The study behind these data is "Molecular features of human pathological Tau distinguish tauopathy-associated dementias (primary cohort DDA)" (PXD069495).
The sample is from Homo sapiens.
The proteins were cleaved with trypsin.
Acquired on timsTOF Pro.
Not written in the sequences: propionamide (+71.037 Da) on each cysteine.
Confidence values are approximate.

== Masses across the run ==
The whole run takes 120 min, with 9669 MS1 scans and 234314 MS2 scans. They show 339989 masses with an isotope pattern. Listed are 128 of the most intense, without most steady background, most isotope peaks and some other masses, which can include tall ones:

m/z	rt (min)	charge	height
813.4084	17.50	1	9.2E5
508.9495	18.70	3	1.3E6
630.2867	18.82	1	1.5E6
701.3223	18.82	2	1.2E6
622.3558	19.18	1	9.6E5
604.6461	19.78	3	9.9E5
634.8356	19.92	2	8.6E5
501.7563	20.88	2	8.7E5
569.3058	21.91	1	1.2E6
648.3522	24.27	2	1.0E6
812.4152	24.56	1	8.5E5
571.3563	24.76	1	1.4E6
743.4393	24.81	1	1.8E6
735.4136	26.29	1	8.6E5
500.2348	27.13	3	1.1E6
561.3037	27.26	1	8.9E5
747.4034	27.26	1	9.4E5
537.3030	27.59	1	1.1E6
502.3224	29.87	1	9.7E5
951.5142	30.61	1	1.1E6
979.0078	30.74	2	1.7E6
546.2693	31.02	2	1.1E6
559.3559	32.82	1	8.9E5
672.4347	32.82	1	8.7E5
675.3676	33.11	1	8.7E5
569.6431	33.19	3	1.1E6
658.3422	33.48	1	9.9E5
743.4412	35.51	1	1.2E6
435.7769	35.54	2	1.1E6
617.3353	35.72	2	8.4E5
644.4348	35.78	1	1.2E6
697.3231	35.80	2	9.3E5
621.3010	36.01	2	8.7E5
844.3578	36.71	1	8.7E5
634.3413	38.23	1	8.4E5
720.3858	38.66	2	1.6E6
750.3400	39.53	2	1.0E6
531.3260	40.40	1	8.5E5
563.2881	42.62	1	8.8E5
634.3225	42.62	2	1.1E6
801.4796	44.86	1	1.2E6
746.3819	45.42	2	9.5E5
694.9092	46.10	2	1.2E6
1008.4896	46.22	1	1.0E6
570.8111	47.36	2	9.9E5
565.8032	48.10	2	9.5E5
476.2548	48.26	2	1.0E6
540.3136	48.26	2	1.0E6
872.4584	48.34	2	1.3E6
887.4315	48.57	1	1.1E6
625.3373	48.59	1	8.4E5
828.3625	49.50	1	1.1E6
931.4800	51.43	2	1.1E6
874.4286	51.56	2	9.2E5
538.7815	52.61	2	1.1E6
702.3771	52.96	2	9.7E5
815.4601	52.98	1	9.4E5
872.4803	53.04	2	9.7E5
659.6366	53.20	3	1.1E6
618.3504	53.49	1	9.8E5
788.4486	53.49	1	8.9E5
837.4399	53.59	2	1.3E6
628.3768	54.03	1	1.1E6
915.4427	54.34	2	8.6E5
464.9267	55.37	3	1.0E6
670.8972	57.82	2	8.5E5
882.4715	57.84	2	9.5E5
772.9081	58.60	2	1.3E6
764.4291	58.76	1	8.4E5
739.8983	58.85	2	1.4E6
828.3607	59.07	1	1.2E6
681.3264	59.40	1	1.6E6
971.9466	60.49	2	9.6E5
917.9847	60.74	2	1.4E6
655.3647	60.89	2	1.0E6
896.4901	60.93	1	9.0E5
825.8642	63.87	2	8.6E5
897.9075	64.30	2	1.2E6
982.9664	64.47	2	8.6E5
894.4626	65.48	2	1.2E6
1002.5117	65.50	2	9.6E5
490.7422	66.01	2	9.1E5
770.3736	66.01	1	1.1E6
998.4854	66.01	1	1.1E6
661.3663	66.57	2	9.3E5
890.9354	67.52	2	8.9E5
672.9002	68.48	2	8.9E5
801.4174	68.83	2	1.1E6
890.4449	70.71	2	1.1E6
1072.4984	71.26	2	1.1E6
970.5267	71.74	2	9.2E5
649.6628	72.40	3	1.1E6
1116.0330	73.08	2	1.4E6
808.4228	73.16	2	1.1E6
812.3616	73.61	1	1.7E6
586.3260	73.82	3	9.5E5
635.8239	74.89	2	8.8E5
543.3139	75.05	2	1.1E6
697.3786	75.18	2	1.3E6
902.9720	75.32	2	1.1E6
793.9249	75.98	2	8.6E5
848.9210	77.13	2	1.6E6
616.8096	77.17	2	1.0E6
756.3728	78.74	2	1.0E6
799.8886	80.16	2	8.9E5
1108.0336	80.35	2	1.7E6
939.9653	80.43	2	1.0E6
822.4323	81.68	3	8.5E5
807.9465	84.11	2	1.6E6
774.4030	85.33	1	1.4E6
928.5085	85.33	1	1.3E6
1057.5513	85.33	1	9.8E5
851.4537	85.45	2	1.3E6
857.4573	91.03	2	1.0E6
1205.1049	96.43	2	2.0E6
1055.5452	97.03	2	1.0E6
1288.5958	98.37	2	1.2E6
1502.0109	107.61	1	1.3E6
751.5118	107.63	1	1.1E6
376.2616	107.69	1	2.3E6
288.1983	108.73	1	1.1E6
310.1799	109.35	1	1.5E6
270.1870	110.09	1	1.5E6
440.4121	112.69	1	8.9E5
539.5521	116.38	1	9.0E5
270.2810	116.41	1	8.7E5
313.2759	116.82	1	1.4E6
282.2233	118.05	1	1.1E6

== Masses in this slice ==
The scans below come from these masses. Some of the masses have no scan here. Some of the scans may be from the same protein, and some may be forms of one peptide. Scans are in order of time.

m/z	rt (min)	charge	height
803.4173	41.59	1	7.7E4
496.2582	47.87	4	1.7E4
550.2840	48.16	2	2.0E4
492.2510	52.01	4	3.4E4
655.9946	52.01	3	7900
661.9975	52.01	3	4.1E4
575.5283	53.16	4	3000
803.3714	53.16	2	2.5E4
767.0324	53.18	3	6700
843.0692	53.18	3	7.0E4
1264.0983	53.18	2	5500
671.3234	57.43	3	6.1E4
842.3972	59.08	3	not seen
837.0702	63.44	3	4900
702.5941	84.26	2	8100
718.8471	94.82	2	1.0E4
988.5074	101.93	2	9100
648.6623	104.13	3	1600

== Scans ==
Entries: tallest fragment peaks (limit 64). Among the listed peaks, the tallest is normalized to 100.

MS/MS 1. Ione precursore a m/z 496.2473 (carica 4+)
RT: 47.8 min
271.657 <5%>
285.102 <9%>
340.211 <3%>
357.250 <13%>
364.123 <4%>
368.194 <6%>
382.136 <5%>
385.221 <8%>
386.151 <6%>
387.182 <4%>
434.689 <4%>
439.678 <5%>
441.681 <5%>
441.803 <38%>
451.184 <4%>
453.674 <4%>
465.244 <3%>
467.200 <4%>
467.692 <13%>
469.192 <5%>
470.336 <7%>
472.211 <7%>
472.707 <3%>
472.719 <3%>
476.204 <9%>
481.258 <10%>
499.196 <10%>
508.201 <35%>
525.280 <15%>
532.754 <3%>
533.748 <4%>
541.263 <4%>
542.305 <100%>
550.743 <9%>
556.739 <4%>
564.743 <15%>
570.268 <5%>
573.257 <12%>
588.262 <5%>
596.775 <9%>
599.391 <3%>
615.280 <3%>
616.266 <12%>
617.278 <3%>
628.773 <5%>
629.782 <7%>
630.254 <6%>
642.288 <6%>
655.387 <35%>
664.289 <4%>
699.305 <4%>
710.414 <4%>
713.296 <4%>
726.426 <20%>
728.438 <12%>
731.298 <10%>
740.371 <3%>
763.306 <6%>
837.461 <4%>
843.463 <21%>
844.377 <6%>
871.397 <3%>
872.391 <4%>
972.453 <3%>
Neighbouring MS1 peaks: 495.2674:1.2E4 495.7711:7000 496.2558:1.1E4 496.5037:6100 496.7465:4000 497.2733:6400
Fragment assignments: y5++ 271.657 | b2 285.102 | int(EHD-H2O) 364.123 | int(GT(-h2o)QV) 368.194 | int(EHD) 382.136 | y3-NH3 385.221 | b3 386.151 | b7-H2O++ 441.681 | b4-H2O 469.192 | b8-H2O++ 499.196 | b8++ 508.201 | y5-NH3 525.280 | y5 542.305 | b9++ 564.743 | b15+++ 570.268 | b5-H2O 616.266 | b10++ 628.773 | y6 655.387 | b11++ 664.289 | y7 726.426 | b6 763.306 | y8-NH3 837.461
Proposed peptide: M(ox)HTTFEHDIQALGT(-h2o)QVR
How sure: high

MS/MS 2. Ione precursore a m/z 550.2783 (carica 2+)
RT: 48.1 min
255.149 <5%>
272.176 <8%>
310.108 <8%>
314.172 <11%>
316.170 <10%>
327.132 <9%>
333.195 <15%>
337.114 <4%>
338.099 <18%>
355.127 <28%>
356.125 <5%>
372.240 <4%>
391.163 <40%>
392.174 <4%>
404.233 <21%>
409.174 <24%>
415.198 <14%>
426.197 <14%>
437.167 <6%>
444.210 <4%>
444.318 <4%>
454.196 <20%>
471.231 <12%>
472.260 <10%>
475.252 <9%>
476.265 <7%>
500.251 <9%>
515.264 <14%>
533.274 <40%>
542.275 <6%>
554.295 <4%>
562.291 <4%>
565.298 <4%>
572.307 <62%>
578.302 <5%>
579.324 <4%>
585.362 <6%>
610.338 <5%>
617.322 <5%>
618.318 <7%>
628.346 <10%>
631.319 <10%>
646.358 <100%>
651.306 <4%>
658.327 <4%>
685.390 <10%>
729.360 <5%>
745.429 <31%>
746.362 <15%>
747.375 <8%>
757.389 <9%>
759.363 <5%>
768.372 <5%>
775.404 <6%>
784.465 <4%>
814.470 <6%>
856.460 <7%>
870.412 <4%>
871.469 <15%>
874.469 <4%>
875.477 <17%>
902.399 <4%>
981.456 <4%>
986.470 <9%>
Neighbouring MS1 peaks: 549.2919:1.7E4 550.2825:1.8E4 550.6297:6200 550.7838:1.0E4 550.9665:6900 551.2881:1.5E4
Fragment assignments: int(LEA) 314.172 | y2-NH3 316.170 | a3 327.132 | y2 333.195 | b3-H2O 337.114 | b3-NH3 338.099 | b3 355.127 | y3 404.233 | b4-NH3 437.167 | b4 454.196 | int(LEAW) 500.251 | y4-H2O 515.264 | y4 533.274 | y5-H2O 628.346 | y5 646.358 | y6 745.429 | y7-H2O 856.460 | y7 874.469
Proposed peptide: E(-h2o)NEVLEAWK
How sure: moderate
Competing matches: ENE(-h2o)VLEAWK (very low)
The site of the modification is ambiguous.

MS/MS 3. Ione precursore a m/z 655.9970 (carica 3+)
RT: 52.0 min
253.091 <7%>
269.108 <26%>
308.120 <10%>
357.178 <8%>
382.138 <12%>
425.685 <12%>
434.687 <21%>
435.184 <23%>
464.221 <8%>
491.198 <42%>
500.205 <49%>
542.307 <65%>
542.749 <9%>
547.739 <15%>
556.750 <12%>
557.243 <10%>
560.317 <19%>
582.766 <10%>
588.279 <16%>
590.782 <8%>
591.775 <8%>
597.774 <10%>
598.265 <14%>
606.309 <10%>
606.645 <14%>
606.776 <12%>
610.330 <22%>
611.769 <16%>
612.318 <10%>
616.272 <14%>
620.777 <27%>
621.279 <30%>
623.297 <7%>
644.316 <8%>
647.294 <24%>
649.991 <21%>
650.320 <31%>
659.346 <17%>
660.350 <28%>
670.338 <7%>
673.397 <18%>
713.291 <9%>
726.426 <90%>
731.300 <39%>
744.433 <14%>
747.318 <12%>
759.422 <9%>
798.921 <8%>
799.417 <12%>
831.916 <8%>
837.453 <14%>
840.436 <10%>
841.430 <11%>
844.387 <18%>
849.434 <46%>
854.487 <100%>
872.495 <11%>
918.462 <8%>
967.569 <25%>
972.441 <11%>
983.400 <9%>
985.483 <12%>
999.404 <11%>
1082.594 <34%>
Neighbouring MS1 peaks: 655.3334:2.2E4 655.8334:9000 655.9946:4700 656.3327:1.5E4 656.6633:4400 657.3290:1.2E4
Fragment assignments: nothing assigned
Proposed peptide: unknown

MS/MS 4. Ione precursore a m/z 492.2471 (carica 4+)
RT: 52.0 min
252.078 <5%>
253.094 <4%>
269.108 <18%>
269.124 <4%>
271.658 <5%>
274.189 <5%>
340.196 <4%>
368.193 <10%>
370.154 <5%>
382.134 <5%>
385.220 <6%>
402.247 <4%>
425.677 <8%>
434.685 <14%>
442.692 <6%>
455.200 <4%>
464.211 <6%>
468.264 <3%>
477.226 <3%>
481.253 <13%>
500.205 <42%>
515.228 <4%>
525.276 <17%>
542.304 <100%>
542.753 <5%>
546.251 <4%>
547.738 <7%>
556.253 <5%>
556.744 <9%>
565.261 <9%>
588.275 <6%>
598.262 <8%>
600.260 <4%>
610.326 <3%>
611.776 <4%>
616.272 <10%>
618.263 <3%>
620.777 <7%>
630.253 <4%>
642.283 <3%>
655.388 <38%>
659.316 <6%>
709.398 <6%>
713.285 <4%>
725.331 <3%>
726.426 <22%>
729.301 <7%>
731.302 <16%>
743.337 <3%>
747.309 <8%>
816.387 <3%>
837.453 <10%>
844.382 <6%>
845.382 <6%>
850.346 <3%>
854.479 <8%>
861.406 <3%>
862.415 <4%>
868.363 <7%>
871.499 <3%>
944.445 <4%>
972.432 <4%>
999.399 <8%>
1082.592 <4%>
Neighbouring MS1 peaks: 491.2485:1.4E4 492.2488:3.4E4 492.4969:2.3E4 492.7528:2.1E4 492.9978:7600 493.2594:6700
Against scan 1, this peptide measures about 16.00 Da lighter. The peaks in common include that scan's y5, y5++, y6 and y7. Moved by the same mass, divided by the ion's charge: scan 1's b2 to 269.108, b3 to 370.154, b6 to 747.309, b8++ to 500.205, b9++ to 556.744.
Fragment assignments: int(HD) 253.094 | b2 269.108 | int(GT(-h2o)Q) 269.124 | y5++ 271.658 | y2 274.189 | int(GT(-h2o)QV) 368.193 | b3 370.154 | int(EHD) 382.134 | y3-NH3 385.220 | y3 402.247 | b7++ 442.692 | y4-NH3 468.264 | b8++ 500.205 | int(TFEH) 515.228 | y5-NH3 525.276 | y5 542.304 | b9-H2O++ 547.738 | b9++ 556.744 | b5-H2O 600.260 | y11++ 610.326 | b10-H2O++ 611.776 | b5 618.263 | b10++ 620.777 | y6 655.388 | y7-NH3 709.398 | y7 726.426 | b6-H2O 729.301 | b6 747.309 | y8-NH3 837.453 | y8 854.479 | b8 999.399 | y10 1082.592
Proposed peptide: MHTTFEHDIQALGT(-h2o)QVR
How sure: high

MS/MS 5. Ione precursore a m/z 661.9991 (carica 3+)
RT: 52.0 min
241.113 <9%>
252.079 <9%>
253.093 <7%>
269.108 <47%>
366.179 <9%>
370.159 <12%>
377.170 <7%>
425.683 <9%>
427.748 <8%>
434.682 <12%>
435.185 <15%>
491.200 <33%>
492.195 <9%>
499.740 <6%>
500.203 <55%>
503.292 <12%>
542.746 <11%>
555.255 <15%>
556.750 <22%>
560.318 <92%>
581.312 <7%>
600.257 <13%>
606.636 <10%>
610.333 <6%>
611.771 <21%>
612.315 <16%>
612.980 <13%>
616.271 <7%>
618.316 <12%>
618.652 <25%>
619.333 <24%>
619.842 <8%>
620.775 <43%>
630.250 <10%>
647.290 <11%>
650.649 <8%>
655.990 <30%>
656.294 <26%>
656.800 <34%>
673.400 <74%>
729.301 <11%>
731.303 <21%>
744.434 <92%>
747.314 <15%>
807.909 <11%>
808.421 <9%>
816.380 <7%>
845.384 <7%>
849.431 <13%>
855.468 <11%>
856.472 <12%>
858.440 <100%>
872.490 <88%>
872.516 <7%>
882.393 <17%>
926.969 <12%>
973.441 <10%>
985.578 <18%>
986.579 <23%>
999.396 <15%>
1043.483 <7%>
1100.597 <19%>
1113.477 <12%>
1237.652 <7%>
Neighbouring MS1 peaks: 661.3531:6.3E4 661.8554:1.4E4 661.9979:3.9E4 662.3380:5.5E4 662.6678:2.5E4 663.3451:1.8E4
Against scan 4, this peptide measures about 18.02 Da heavier. Shared peaks include that scan's b2, b3, b6, b8, b8++, b9++ and b10++. Shifted by that mass: scan 4's y5 to 560.318, y6 to 673.400, y7 to 744.434, y8 to 872.490, y10 to 1100.597.
Fragment assignments: a2 241.113 | int(HD) 253.093 | b2 269.108 | int(HDI) 366.179 | b3 370.159 | y8-H2O++ 427.748 | b8-H2O++ 491.200 | b8++ 500.203 | y4 503.292 | b9++ 556.750 | y5 560.318 | b5-H2O 600.257 | y11-H2O++ 610.333 | b10-H2O++ 611.771 | y16+++ 618.316 | y16+++ M+1 618.652 | y11++ 619.333 | b10++ 620.775 | b11-H2O++ 647.290 | precursor-H2O+++ 655.990 | b11++ 656.294 | b11++ M+1 656.800 | y6 673.400 | b6-H2O 729.301 | y7 744.434 | b6 747.314 | y14++ 807.909 | y15-H2O++ 849.431 | y8-NH3 855.468 | y15++ 858.440 | y8 872.490 | y16++ 926.969 | y9 985.578 | b8 999.396 | y10 1100.597 | y11 1237.652
Proposed peptide: MHTTFEHDIQALGTQVR
How sure: very high

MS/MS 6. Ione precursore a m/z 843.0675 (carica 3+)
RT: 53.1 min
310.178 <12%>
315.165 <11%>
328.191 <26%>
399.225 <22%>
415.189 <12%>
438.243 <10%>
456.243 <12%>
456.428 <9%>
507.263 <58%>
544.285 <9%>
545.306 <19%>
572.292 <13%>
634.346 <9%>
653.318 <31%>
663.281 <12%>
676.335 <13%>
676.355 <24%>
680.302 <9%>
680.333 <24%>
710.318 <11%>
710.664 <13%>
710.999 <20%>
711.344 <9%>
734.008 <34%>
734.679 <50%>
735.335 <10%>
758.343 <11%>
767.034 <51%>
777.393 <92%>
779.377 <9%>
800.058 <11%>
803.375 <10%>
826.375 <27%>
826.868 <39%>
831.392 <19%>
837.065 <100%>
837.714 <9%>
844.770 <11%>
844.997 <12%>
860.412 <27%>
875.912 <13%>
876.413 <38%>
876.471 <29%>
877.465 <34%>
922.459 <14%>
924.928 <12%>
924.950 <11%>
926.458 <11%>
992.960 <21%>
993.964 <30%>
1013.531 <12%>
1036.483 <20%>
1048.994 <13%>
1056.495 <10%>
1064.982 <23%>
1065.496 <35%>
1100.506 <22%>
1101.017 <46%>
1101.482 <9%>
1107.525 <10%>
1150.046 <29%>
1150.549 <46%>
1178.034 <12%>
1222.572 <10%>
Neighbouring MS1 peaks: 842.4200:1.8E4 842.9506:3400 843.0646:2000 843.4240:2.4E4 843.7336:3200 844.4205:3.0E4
Fragment assignments: b3-H2O 310.178 | int(VAGS) 315.165 | b3 328.191 | b4 399.225 | y3-NH3 415.189 | b5-H2O 438.243 | b5 456.243 | y8++ 507.263 | y4 545.306 | y10++ 653.318 | y5 676.335 | b7 680.333 | y19+++ 734.008 | y20+++ 767.034 | y6 777.393 | y21+++ 800.058 | y13++ 803.375 | b15++ 826.375 | precursor-H2O+++ 837.065 | b16++ 875.912 | y7 876.471 | b9 922.459 | y16++ 992.960 | y8 1013.531 | y17++ 1036.483 | y18-NH3++ 1056.495 | y18++ 1064.982 | y19++ 1100.506 | y19++ M+1 1101.017 | b11 1107.525 | y20++ 1150.046 | y20++ M+1 1150.549 | b12 1222.572
Proposed peptide: EVVAGSHELGQDYEHVTMLQER
How sure: very high

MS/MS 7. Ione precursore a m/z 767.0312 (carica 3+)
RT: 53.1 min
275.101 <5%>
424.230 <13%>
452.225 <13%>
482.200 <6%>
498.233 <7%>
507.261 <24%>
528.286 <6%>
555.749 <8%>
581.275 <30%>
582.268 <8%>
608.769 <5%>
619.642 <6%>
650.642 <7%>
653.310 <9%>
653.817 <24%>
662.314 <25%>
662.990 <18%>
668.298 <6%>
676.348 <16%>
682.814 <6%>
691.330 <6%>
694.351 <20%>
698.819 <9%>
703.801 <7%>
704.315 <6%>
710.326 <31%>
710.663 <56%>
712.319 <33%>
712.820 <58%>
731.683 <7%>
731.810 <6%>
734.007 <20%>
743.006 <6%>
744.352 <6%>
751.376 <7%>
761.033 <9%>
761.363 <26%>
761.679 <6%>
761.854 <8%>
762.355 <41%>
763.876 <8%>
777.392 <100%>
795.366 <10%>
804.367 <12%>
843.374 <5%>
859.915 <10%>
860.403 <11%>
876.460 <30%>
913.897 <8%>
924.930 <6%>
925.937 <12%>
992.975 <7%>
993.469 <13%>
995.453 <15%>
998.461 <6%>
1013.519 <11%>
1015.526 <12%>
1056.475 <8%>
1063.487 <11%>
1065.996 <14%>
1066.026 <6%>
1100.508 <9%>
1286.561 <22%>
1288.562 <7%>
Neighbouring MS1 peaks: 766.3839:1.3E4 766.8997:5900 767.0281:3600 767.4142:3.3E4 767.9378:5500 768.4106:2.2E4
Relative to scan 6, the neutral mass is about 228.11 Da lighter. The two peak together, so the shorter may have broken off the longer in the ion source. Recurring here: that scan's y6, y7, y8, y8++, y10++, y16++, y19++ and y19+++. Moved by the same mass, divided by the ion's charge: scan 6's b7 to 452.225 (b5 here), b9 to 694.351 (b7 here), b15++ to 712.319 (b13++ here), b16++ to 761.854 (b14++ here).
Fragment assignments: a5 424.230 | b5 452.225 | y8++ 507.261 | y4-NH3 528.286 | b6 581.275 | y10++ 653.310 | y5 676.348 | b7 694.351 | b13-NH3++ 703.801 | y18+++ 710.326 | y18+++ M+1 710.663 | b13++ 712.319 | y19+++ 734.007 | b8 751.376 | precursor-H2O+++ 761.033 | precursor-NH3+++ 761.363 | b14++ 761.854 | y6 777.392 | y14++ 859.915 | y7 876.460 | b17-NH3++ 925.937 | y16++ 992.975 | y16++ M+1 993.469 | b18++ 998.461 | y8 1013.519 | y18-NH3++ 1056.475 | y19++ 1100.508 | b12 1286.561
Proposed peptide: VAGSHELGQDYEHVTMLQER
How sure: very high

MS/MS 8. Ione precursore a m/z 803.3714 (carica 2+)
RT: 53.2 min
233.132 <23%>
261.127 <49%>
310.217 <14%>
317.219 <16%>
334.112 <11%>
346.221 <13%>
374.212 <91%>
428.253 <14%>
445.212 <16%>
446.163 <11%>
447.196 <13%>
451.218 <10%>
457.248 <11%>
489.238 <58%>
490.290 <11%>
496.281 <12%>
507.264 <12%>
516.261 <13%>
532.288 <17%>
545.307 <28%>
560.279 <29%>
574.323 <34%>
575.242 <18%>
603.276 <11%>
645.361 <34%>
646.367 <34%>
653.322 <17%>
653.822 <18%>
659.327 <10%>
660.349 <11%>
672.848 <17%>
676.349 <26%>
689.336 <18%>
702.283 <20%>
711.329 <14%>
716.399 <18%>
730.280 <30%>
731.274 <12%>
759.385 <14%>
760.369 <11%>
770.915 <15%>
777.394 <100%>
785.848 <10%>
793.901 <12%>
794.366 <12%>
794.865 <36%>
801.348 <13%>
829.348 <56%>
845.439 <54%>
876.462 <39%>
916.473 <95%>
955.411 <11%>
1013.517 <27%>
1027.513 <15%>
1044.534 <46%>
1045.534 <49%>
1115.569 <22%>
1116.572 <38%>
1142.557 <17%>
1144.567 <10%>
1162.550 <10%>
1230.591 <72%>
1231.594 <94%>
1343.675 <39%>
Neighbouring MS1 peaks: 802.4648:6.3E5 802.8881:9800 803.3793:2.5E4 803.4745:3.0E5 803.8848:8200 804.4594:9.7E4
Compared with scan 7, this peptide measures about 693.34 Da lighter. Shared peaks include that scan's y5, y6, y7, y8, y8++ and y10++.
Fragment assignments: b4-H2O 446.163 | y8++ 507.264 | y4 545.307 | y10++ 653.322 | y10++ M+1 653.822 | y5-NH3 659.327 | y5 676.349 | a6 702.283 | b6 730.280 | y6-H2O 759.385 | y6-NH3 760.369 | y6 777.394 | precursor-H2O++ 794.366 | precursor-NH3++ 794.865 | b7 829.348 | y7 876.462 | y8 1013.517 | y9 1142.557
Proposed peptide: GQDYEHVTMLQER
How sure: very high

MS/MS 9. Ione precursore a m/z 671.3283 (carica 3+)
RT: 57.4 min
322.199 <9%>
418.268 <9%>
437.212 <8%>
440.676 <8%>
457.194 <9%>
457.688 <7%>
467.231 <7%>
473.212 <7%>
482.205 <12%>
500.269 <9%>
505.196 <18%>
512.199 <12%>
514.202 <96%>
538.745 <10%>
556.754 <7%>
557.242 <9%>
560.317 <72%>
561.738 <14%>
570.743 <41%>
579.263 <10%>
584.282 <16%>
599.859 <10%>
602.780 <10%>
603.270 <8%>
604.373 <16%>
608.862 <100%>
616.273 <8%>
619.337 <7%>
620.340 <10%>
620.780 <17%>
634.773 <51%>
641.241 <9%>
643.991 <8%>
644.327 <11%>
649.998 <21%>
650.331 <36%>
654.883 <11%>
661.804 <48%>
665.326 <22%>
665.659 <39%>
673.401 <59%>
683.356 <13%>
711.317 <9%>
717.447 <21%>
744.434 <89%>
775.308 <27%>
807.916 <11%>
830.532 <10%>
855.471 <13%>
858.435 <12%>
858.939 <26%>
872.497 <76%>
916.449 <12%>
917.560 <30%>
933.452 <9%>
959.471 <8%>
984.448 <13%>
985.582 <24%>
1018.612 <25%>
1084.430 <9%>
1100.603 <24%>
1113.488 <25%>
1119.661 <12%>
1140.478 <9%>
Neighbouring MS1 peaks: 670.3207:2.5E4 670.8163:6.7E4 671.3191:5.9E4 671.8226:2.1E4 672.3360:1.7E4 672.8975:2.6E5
Relative to scan 5, the neutral mass is about 27.99 Da heavier. Recurring here: that scan's y6, y7, y8, y9, y10, y11++, y14++ and y15++. Shifted by that mass, divided by the ion's charge: that scan's b6 to 775.308, b8++ to 514.202, b9++ to 570.743, b10++ to 634.773.
Fragment assignments: b8-H2O++ 505.196 | b8++ 514.202 | y5 560.317 | b9-H2O++ 561.738 | b9++ 570.743 | y11++ 619.337 | b10++ 634.773 | precursor-H2O+++ 665.326 | precursor-NH3+++ 665.659 | y6 673.401 | y7 744.434 | b6 775.308 | y14++ 807.916 | y8-NH3 855.471 | y15++ 858.435 | y8 872.497 | y9 985.582 | y10 1100.603 | b9 1140.478
Proposed peptide: (fo)-MHTTFEHDIQALGTQVR
How sure: moderate

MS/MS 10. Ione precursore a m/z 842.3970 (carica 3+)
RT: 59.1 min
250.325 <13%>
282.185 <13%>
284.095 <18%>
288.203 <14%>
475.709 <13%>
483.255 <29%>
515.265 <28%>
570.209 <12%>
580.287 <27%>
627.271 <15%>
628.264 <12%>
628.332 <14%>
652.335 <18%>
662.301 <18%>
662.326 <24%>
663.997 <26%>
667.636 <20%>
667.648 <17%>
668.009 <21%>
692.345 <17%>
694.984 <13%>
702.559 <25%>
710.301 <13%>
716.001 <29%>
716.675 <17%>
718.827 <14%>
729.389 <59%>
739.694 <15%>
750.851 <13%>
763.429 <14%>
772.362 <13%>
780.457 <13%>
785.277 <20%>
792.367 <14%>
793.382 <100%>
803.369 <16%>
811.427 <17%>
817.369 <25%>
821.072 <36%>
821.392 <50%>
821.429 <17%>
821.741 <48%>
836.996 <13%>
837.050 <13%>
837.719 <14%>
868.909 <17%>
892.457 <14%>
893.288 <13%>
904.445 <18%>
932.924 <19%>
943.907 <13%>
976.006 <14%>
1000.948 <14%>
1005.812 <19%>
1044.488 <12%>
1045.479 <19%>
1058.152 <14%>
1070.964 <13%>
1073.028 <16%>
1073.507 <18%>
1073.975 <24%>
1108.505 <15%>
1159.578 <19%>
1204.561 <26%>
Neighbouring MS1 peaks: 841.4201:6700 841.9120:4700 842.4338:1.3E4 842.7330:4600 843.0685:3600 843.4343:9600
Fragment assignments: a3 282.185 | y8++ 515.265 | b7 662.326 | y5 692.345 | y11-NH3++ 710.301 | y11++ 718.827 | y6-CH4SO 729.389 | y20+++ 772.362 | y6 793.382 | b15++ 817.369 | y7 892.457 | b9 904.445 | y16++ 1000.948 | y17++ 1044.488 | y19++ 1108.505 | b12 1204.561
Proposed peptide: (pyro)-EVVAGSHELGQDYEHVTM(ox)LQER
How sure: moderate

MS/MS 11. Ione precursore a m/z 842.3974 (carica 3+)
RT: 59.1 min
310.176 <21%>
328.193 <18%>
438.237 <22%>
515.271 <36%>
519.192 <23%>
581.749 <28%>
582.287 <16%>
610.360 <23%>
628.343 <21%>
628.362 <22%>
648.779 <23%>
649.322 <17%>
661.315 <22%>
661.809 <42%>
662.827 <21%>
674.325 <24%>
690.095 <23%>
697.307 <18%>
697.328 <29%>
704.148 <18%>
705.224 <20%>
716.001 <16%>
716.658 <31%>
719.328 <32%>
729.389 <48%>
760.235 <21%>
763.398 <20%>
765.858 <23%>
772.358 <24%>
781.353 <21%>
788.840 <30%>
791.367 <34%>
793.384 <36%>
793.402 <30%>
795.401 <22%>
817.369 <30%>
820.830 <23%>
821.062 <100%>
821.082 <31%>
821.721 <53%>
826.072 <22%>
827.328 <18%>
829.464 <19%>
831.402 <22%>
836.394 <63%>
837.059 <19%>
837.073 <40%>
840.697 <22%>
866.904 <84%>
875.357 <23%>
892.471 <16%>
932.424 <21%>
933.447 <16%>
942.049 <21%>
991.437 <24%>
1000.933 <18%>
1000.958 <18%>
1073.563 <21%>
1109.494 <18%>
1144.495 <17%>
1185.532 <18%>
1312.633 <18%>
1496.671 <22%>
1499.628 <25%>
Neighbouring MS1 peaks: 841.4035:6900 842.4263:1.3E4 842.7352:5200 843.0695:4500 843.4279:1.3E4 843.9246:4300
Fragment assignments: b3 310.176 | b5 438.237 | y8++ 515.271 | y5-CH4SO 628.343 | y10++ 661.315 | y5-H2O 674.325 | y6-CH4SO 729.389 | b8 791.367 | y6 793.384 | b15++ 817.369 | precursor-CH4SO+++ 821.062 | precursor-H2O+++ 836.394 | b16++ 866.904 | y7 892.471 | y15++ 932.424 | y16++ 1000.958 | b14 1496.671
Proposed peptide: (pyro)-EVVAGSHELGQDYEHVTM(ox)LQER
How sure: very low

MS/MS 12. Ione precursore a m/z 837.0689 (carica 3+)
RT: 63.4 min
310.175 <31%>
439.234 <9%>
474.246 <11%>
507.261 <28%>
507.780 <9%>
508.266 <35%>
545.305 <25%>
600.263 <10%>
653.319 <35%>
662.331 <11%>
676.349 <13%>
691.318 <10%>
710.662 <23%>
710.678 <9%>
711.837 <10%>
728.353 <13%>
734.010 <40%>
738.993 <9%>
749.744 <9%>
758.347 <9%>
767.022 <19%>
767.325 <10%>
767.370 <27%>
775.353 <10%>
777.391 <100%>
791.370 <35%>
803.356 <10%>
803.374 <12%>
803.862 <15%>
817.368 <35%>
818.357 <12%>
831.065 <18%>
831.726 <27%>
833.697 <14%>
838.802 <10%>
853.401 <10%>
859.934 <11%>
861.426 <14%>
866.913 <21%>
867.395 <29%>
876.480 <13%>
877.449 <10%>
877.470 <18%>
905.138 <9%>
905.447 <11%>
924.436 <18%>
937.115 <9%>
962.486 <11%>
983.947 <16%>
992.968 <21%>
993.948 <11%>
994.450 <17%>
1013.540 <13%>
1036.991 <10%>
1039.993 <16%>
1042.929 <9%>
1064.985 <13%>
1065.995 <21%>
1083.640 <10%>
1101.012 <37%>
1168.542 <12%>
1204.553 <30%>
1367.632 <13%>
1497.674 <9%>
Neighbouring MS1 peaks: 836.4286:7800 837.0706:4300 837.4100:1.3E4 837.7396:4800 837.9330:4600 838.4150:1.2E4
Against scan 6, the neutral mass is about 18.00 Da lighter. Recurring here: scan 6's y5, y6, y8++, y10++, y13++, y16++, y18++ and y19+++. Shifted by that mass, divided by the ion's charge: that scan's b7 to 662.331, b12 to 1204.553, b15++ to 817.368, b16++ to 866.913.
Fragment assignments: b3 310.175 | y8++ 507.261 | y4 545.305 | y10++ 653.319 | b7 662.331 | y5 676.349 | y19+++ 734.010 | y6 777.391 | b8 791.370 | y13++ 803.374 | b15++ 817.368 | precursor-H2O+++ 831.065 | b16++ 866.913 | y15++ 924.436 | y16-H2O++ 983.947 | y16++ 992.968 | y18++ 1064.985 | b12 1204.553 | b13 1367.632
Proposed peptide: (pyro)-EVVAGSHELGQDYEHVTMLQER
How sure: moderate

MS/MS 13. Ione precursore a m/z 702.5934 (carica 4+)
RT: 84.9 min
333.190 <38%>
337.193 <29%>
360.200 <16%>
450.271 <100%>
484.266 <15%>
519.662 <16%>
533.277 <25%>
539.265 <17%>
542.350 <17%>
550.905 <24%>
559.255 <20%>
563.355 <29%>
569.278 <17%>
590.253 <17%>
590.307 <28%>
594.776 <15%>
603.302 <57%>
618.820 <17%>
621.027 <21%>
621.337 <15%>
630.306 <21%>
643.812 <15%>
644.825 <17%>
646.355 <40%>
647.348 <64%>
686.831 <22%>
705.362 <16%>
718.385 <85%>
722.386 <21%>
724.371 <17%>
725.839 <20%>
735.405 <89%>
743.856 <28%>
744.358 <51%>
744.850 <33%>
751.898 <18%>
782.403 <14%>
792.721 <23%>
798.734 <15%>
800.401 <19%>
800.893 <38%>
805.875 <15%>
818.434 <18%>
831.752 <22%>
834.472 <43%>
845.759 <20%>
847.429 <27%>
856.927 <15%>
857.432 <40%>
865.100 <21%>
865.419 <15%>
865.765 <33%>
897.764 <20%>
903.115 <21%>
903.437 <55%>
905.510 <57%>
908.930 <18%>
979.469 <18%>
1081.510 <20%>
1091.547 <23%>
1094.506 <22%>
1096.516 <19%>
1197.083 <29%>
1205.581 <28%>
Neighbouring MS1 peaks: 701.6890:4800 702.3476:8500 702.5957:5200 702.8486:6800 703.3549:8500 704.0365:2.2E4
Fragment assignments: y2 333.190 | y4 533.277 | y5 646.355 | y13++ 686.831 | y14++ 744.358 | y15++ 800.893 | y7 818.434 | y16++ 857.432 | y24+++ 865.100 | y25+++ 903.437 | y18++ 979.469 | b21++ 1081.510 | y10 1091.547 | b10 1094.506 | y22++ 1197.083
Proposed peptide: VDTVNHLADELIN(deam)SGHSDAATIAEWK
How sure: moderate

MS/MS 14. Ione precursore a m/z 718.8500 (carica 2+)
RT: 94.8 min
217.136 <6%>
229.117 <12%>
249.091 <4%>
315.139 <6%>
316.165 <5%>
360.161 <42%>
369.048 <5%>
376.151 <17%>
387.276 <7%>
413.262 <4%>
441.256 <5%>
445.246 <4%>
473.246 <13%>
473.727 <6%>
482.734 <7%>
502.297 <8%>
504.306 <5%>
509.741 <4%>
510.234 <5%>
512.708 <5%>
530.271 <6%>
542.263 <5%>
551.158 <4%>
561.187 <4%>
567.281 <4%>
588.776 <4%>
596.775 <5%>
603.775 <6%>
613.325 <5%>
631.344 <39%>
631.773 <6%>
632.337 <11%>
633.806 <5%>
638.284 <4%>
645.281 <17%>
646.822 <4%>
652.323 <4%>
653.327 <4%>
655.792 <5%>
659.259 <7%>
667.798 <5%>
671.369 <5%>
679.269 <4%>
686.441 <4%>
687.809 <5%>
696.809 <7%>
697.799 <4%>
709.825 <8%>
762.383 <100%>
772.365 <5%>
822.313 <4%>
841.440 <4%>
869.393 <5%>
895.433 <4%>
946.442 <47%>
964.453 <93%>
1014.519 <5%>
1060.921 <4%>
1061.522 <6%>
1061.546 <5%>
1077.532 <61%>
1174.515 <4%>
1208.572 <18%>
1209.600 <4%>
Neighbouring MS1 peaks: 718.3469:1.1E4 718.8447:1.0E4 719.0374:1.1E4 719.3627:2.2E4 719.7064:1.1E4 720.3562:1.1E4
Fragment assignments: b2 229.117 | b3 360.161 | y3 387.276 | a4 445.246 | b4 473.246 | y7-H2O++ 473.727 | y7++ 482.734 | y4 502.297 | y8-H2O++ 530.271 | y5-H2O 613.325 | y5 631.344 | y10-H2O++ 652.323 | y7-H2O 946.442 | y7 964.453 | y8 1077.532 | y9 1208.572
Proposed peptide: DLMLWM(ox)EDVIR
How sure: high
Competing matches: DLMLW(ox)MEDVIR (very low)
The site of the modification is ambiguous.

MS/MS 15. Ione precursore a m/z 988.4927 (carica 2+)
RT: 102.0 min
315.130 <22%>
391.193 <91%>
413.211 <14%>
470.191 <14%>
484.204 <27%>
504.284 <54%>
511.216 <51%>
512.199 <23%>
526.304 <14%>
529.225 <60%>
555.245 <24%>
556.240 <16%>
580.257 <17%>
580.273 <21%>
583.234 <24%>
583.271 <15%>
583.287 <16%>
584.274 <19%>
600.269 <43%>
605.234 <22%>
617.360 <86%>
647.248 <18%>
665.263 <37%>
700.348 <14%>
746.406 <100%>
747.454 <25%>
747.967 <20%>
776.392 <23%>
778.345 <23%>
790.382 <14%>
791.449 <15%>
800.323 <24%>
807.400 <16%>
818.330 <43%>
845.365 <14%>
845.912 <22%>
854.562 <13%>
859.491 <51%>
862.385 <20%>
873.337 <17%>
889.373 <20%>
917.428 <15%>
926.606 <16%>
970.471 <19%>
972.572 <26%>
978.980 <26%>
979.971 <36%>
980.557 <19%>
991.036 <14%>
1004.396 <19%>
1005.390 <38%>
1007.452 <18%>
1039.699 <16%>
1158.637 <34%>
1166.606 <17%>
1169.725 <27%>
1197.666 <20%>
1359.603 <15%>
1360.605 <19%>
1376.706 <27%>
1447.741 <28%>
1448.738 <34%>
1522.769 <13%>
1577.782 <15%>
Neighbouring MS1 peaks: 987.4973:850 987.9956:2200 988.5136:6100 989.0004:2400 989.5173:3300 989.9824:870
Fragment assignments: int(NEA) 315.130 | y3 391.193 | b5-H2O 511.216 | b5-NH3 512.199 | b5 529.225 | b6-NH3 583.234 | b6 600.269 | y5 617.360 | y6 746.406 | b7-H2O 800.323 | b7 818.330 | y14++ 845.912 | y7 859.491 | b8 889.373 | y8 972.572 | precursor-NH3++ 979.971 | b9 1004.396 | y10 1158.637 | b12 1359.603 | b12 M+1 1360.605 | y11 1376.706 | y12 1447.741 | y12 M+1 1448.738
Proposed peptide: DGLNEAW(diox)ADLLELIDTR
How sure: high

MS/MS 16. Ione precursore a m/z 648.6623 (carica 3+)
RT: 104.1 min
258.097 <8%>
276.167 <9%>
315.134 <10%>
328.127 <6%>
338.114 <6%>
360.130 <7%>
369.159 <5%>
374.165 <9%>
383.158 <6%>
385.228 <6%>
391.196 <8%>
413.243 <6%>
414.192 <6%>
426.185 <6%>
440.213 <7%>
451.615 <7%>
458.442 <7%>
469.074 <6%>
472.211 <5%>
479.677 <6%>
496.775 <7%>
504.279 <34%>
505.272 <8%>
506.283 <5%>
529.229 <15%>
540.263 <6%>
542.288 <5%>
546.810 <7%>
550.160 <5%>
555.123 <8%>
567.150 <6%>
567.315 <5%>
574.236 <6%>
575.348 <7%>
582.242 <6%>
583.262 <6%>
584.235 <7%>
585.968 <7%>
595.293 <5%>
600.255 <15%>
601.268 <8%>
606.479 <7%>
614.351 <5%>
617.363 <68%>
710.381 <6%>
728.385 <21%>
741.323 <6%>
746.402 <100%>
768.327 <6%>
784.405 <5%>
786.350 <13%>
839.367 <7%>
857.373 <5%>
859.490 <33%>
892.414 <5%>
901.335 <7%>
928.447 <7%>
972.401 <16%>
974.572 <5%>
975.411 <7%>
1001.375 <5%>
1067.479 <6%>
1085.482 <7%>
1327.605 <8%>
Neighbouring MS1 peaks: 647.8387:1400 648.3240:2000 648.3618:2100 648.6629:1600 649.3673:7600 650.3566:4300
Against scan 15, the neutral mass is about 32.01 Da lighter. Recurring here: scan 15's b5, b6, y3, y5, y6 and y7. Shifted by that mass: that scan's b8 to 857.373, b9 to 972.401, b12 to 1327.605.
Fragment assignments: y2 276.167 | y3-NH3 374.165 | b4-NH3 383.158 | y3 391.196 | int(ADLL) 413.243 | y4 504.279 | b5 529.229 | b6-H2O 582.242 | b6 600.255 | y5 617.363 | y6-H2O 728.385 | y6 746.402 | b7-H2O 768.327 | b7 786.350 | b8-H2O 839.367 | b8 857.373 | y7 859.490 | b9 972.401 | b10-H2O 1067.479 | b10 1085.482 | b12 1327.605
Proposed peptide: DGLNEAWADLLELIDTR
How sure: very high

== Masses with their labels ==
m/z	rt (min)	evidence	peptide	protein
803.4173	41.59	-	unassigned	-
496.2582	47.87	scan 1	M(ox)HTTFEHDIQALGT(-h2o)QVR	SPTBN1
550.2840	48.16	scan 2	E(-h2o)NEVLEAWK (site uncertain)	SPTBN1
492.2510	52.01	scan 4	MHTTFEHDIQALGT(-h2o)QVR	SPTBN1
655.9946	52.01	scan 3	unassigned	-
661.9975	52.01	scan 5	MHTTFEHDIQALGTQVR	SPTBN1
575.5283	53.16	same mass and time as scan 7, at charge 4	VAGSHELGQDYEHVTMLQER	SPTBN1
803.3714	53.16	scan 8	GQDYEHVTMLQER	SPTBN1
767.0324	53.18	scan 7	VAGSHELGQDYEHVTMLQER	SPTBN1
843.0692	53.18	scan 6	EVVAGSHELGQDYEHVTMLQER	SPTBN1
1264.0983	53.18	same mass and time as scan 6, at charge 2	EVVAGSHELGQDYEHVTMLQER	SPTBN1
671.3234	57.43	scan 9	(fo)-MHTTFEHDIQALGTQVR (uncertain)	SPTBN1, if the peptide is right
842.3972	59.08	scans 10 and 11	(pyro)-EVVAGSHELGQDYEHVTM(ox)LQER (uncertain)	SPTBN1, if the peptide is right
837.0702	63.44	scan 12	(pyro)-EVVAGSHELGQDYEHVTMLQER (uncertain)	SPTBN1, if the peptide is right
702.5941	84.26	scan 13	VDTVNHLADELIN(deam)SGHSDAATIAEWK (uncertain)	SPTBN1, if the peptide is right
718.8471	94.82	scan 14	DLMLWM(ox)EDVIR (site uncertain)	SPTBN1
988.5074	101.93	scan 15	DGLNEAW(diox)ADLLELIDTR	SPTBN1
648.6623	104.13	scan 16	DGLNEAWADLLELIDTR	SPTBN1

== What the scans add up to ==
- Scans 1, 2, 4, 5, 6, 7, 8, 14, 15 and 16: 7 peptides of Spectrin beta chain, non-erythrocytic 1 (SPTBN1, Q01082). These scans cover residues 1718-1739, 1781-1797, 1845-1861, 1886-1894 and 1922-1932 of its 2364 residues. Scans 9, 10, 11, 12 and 13 may belong here too.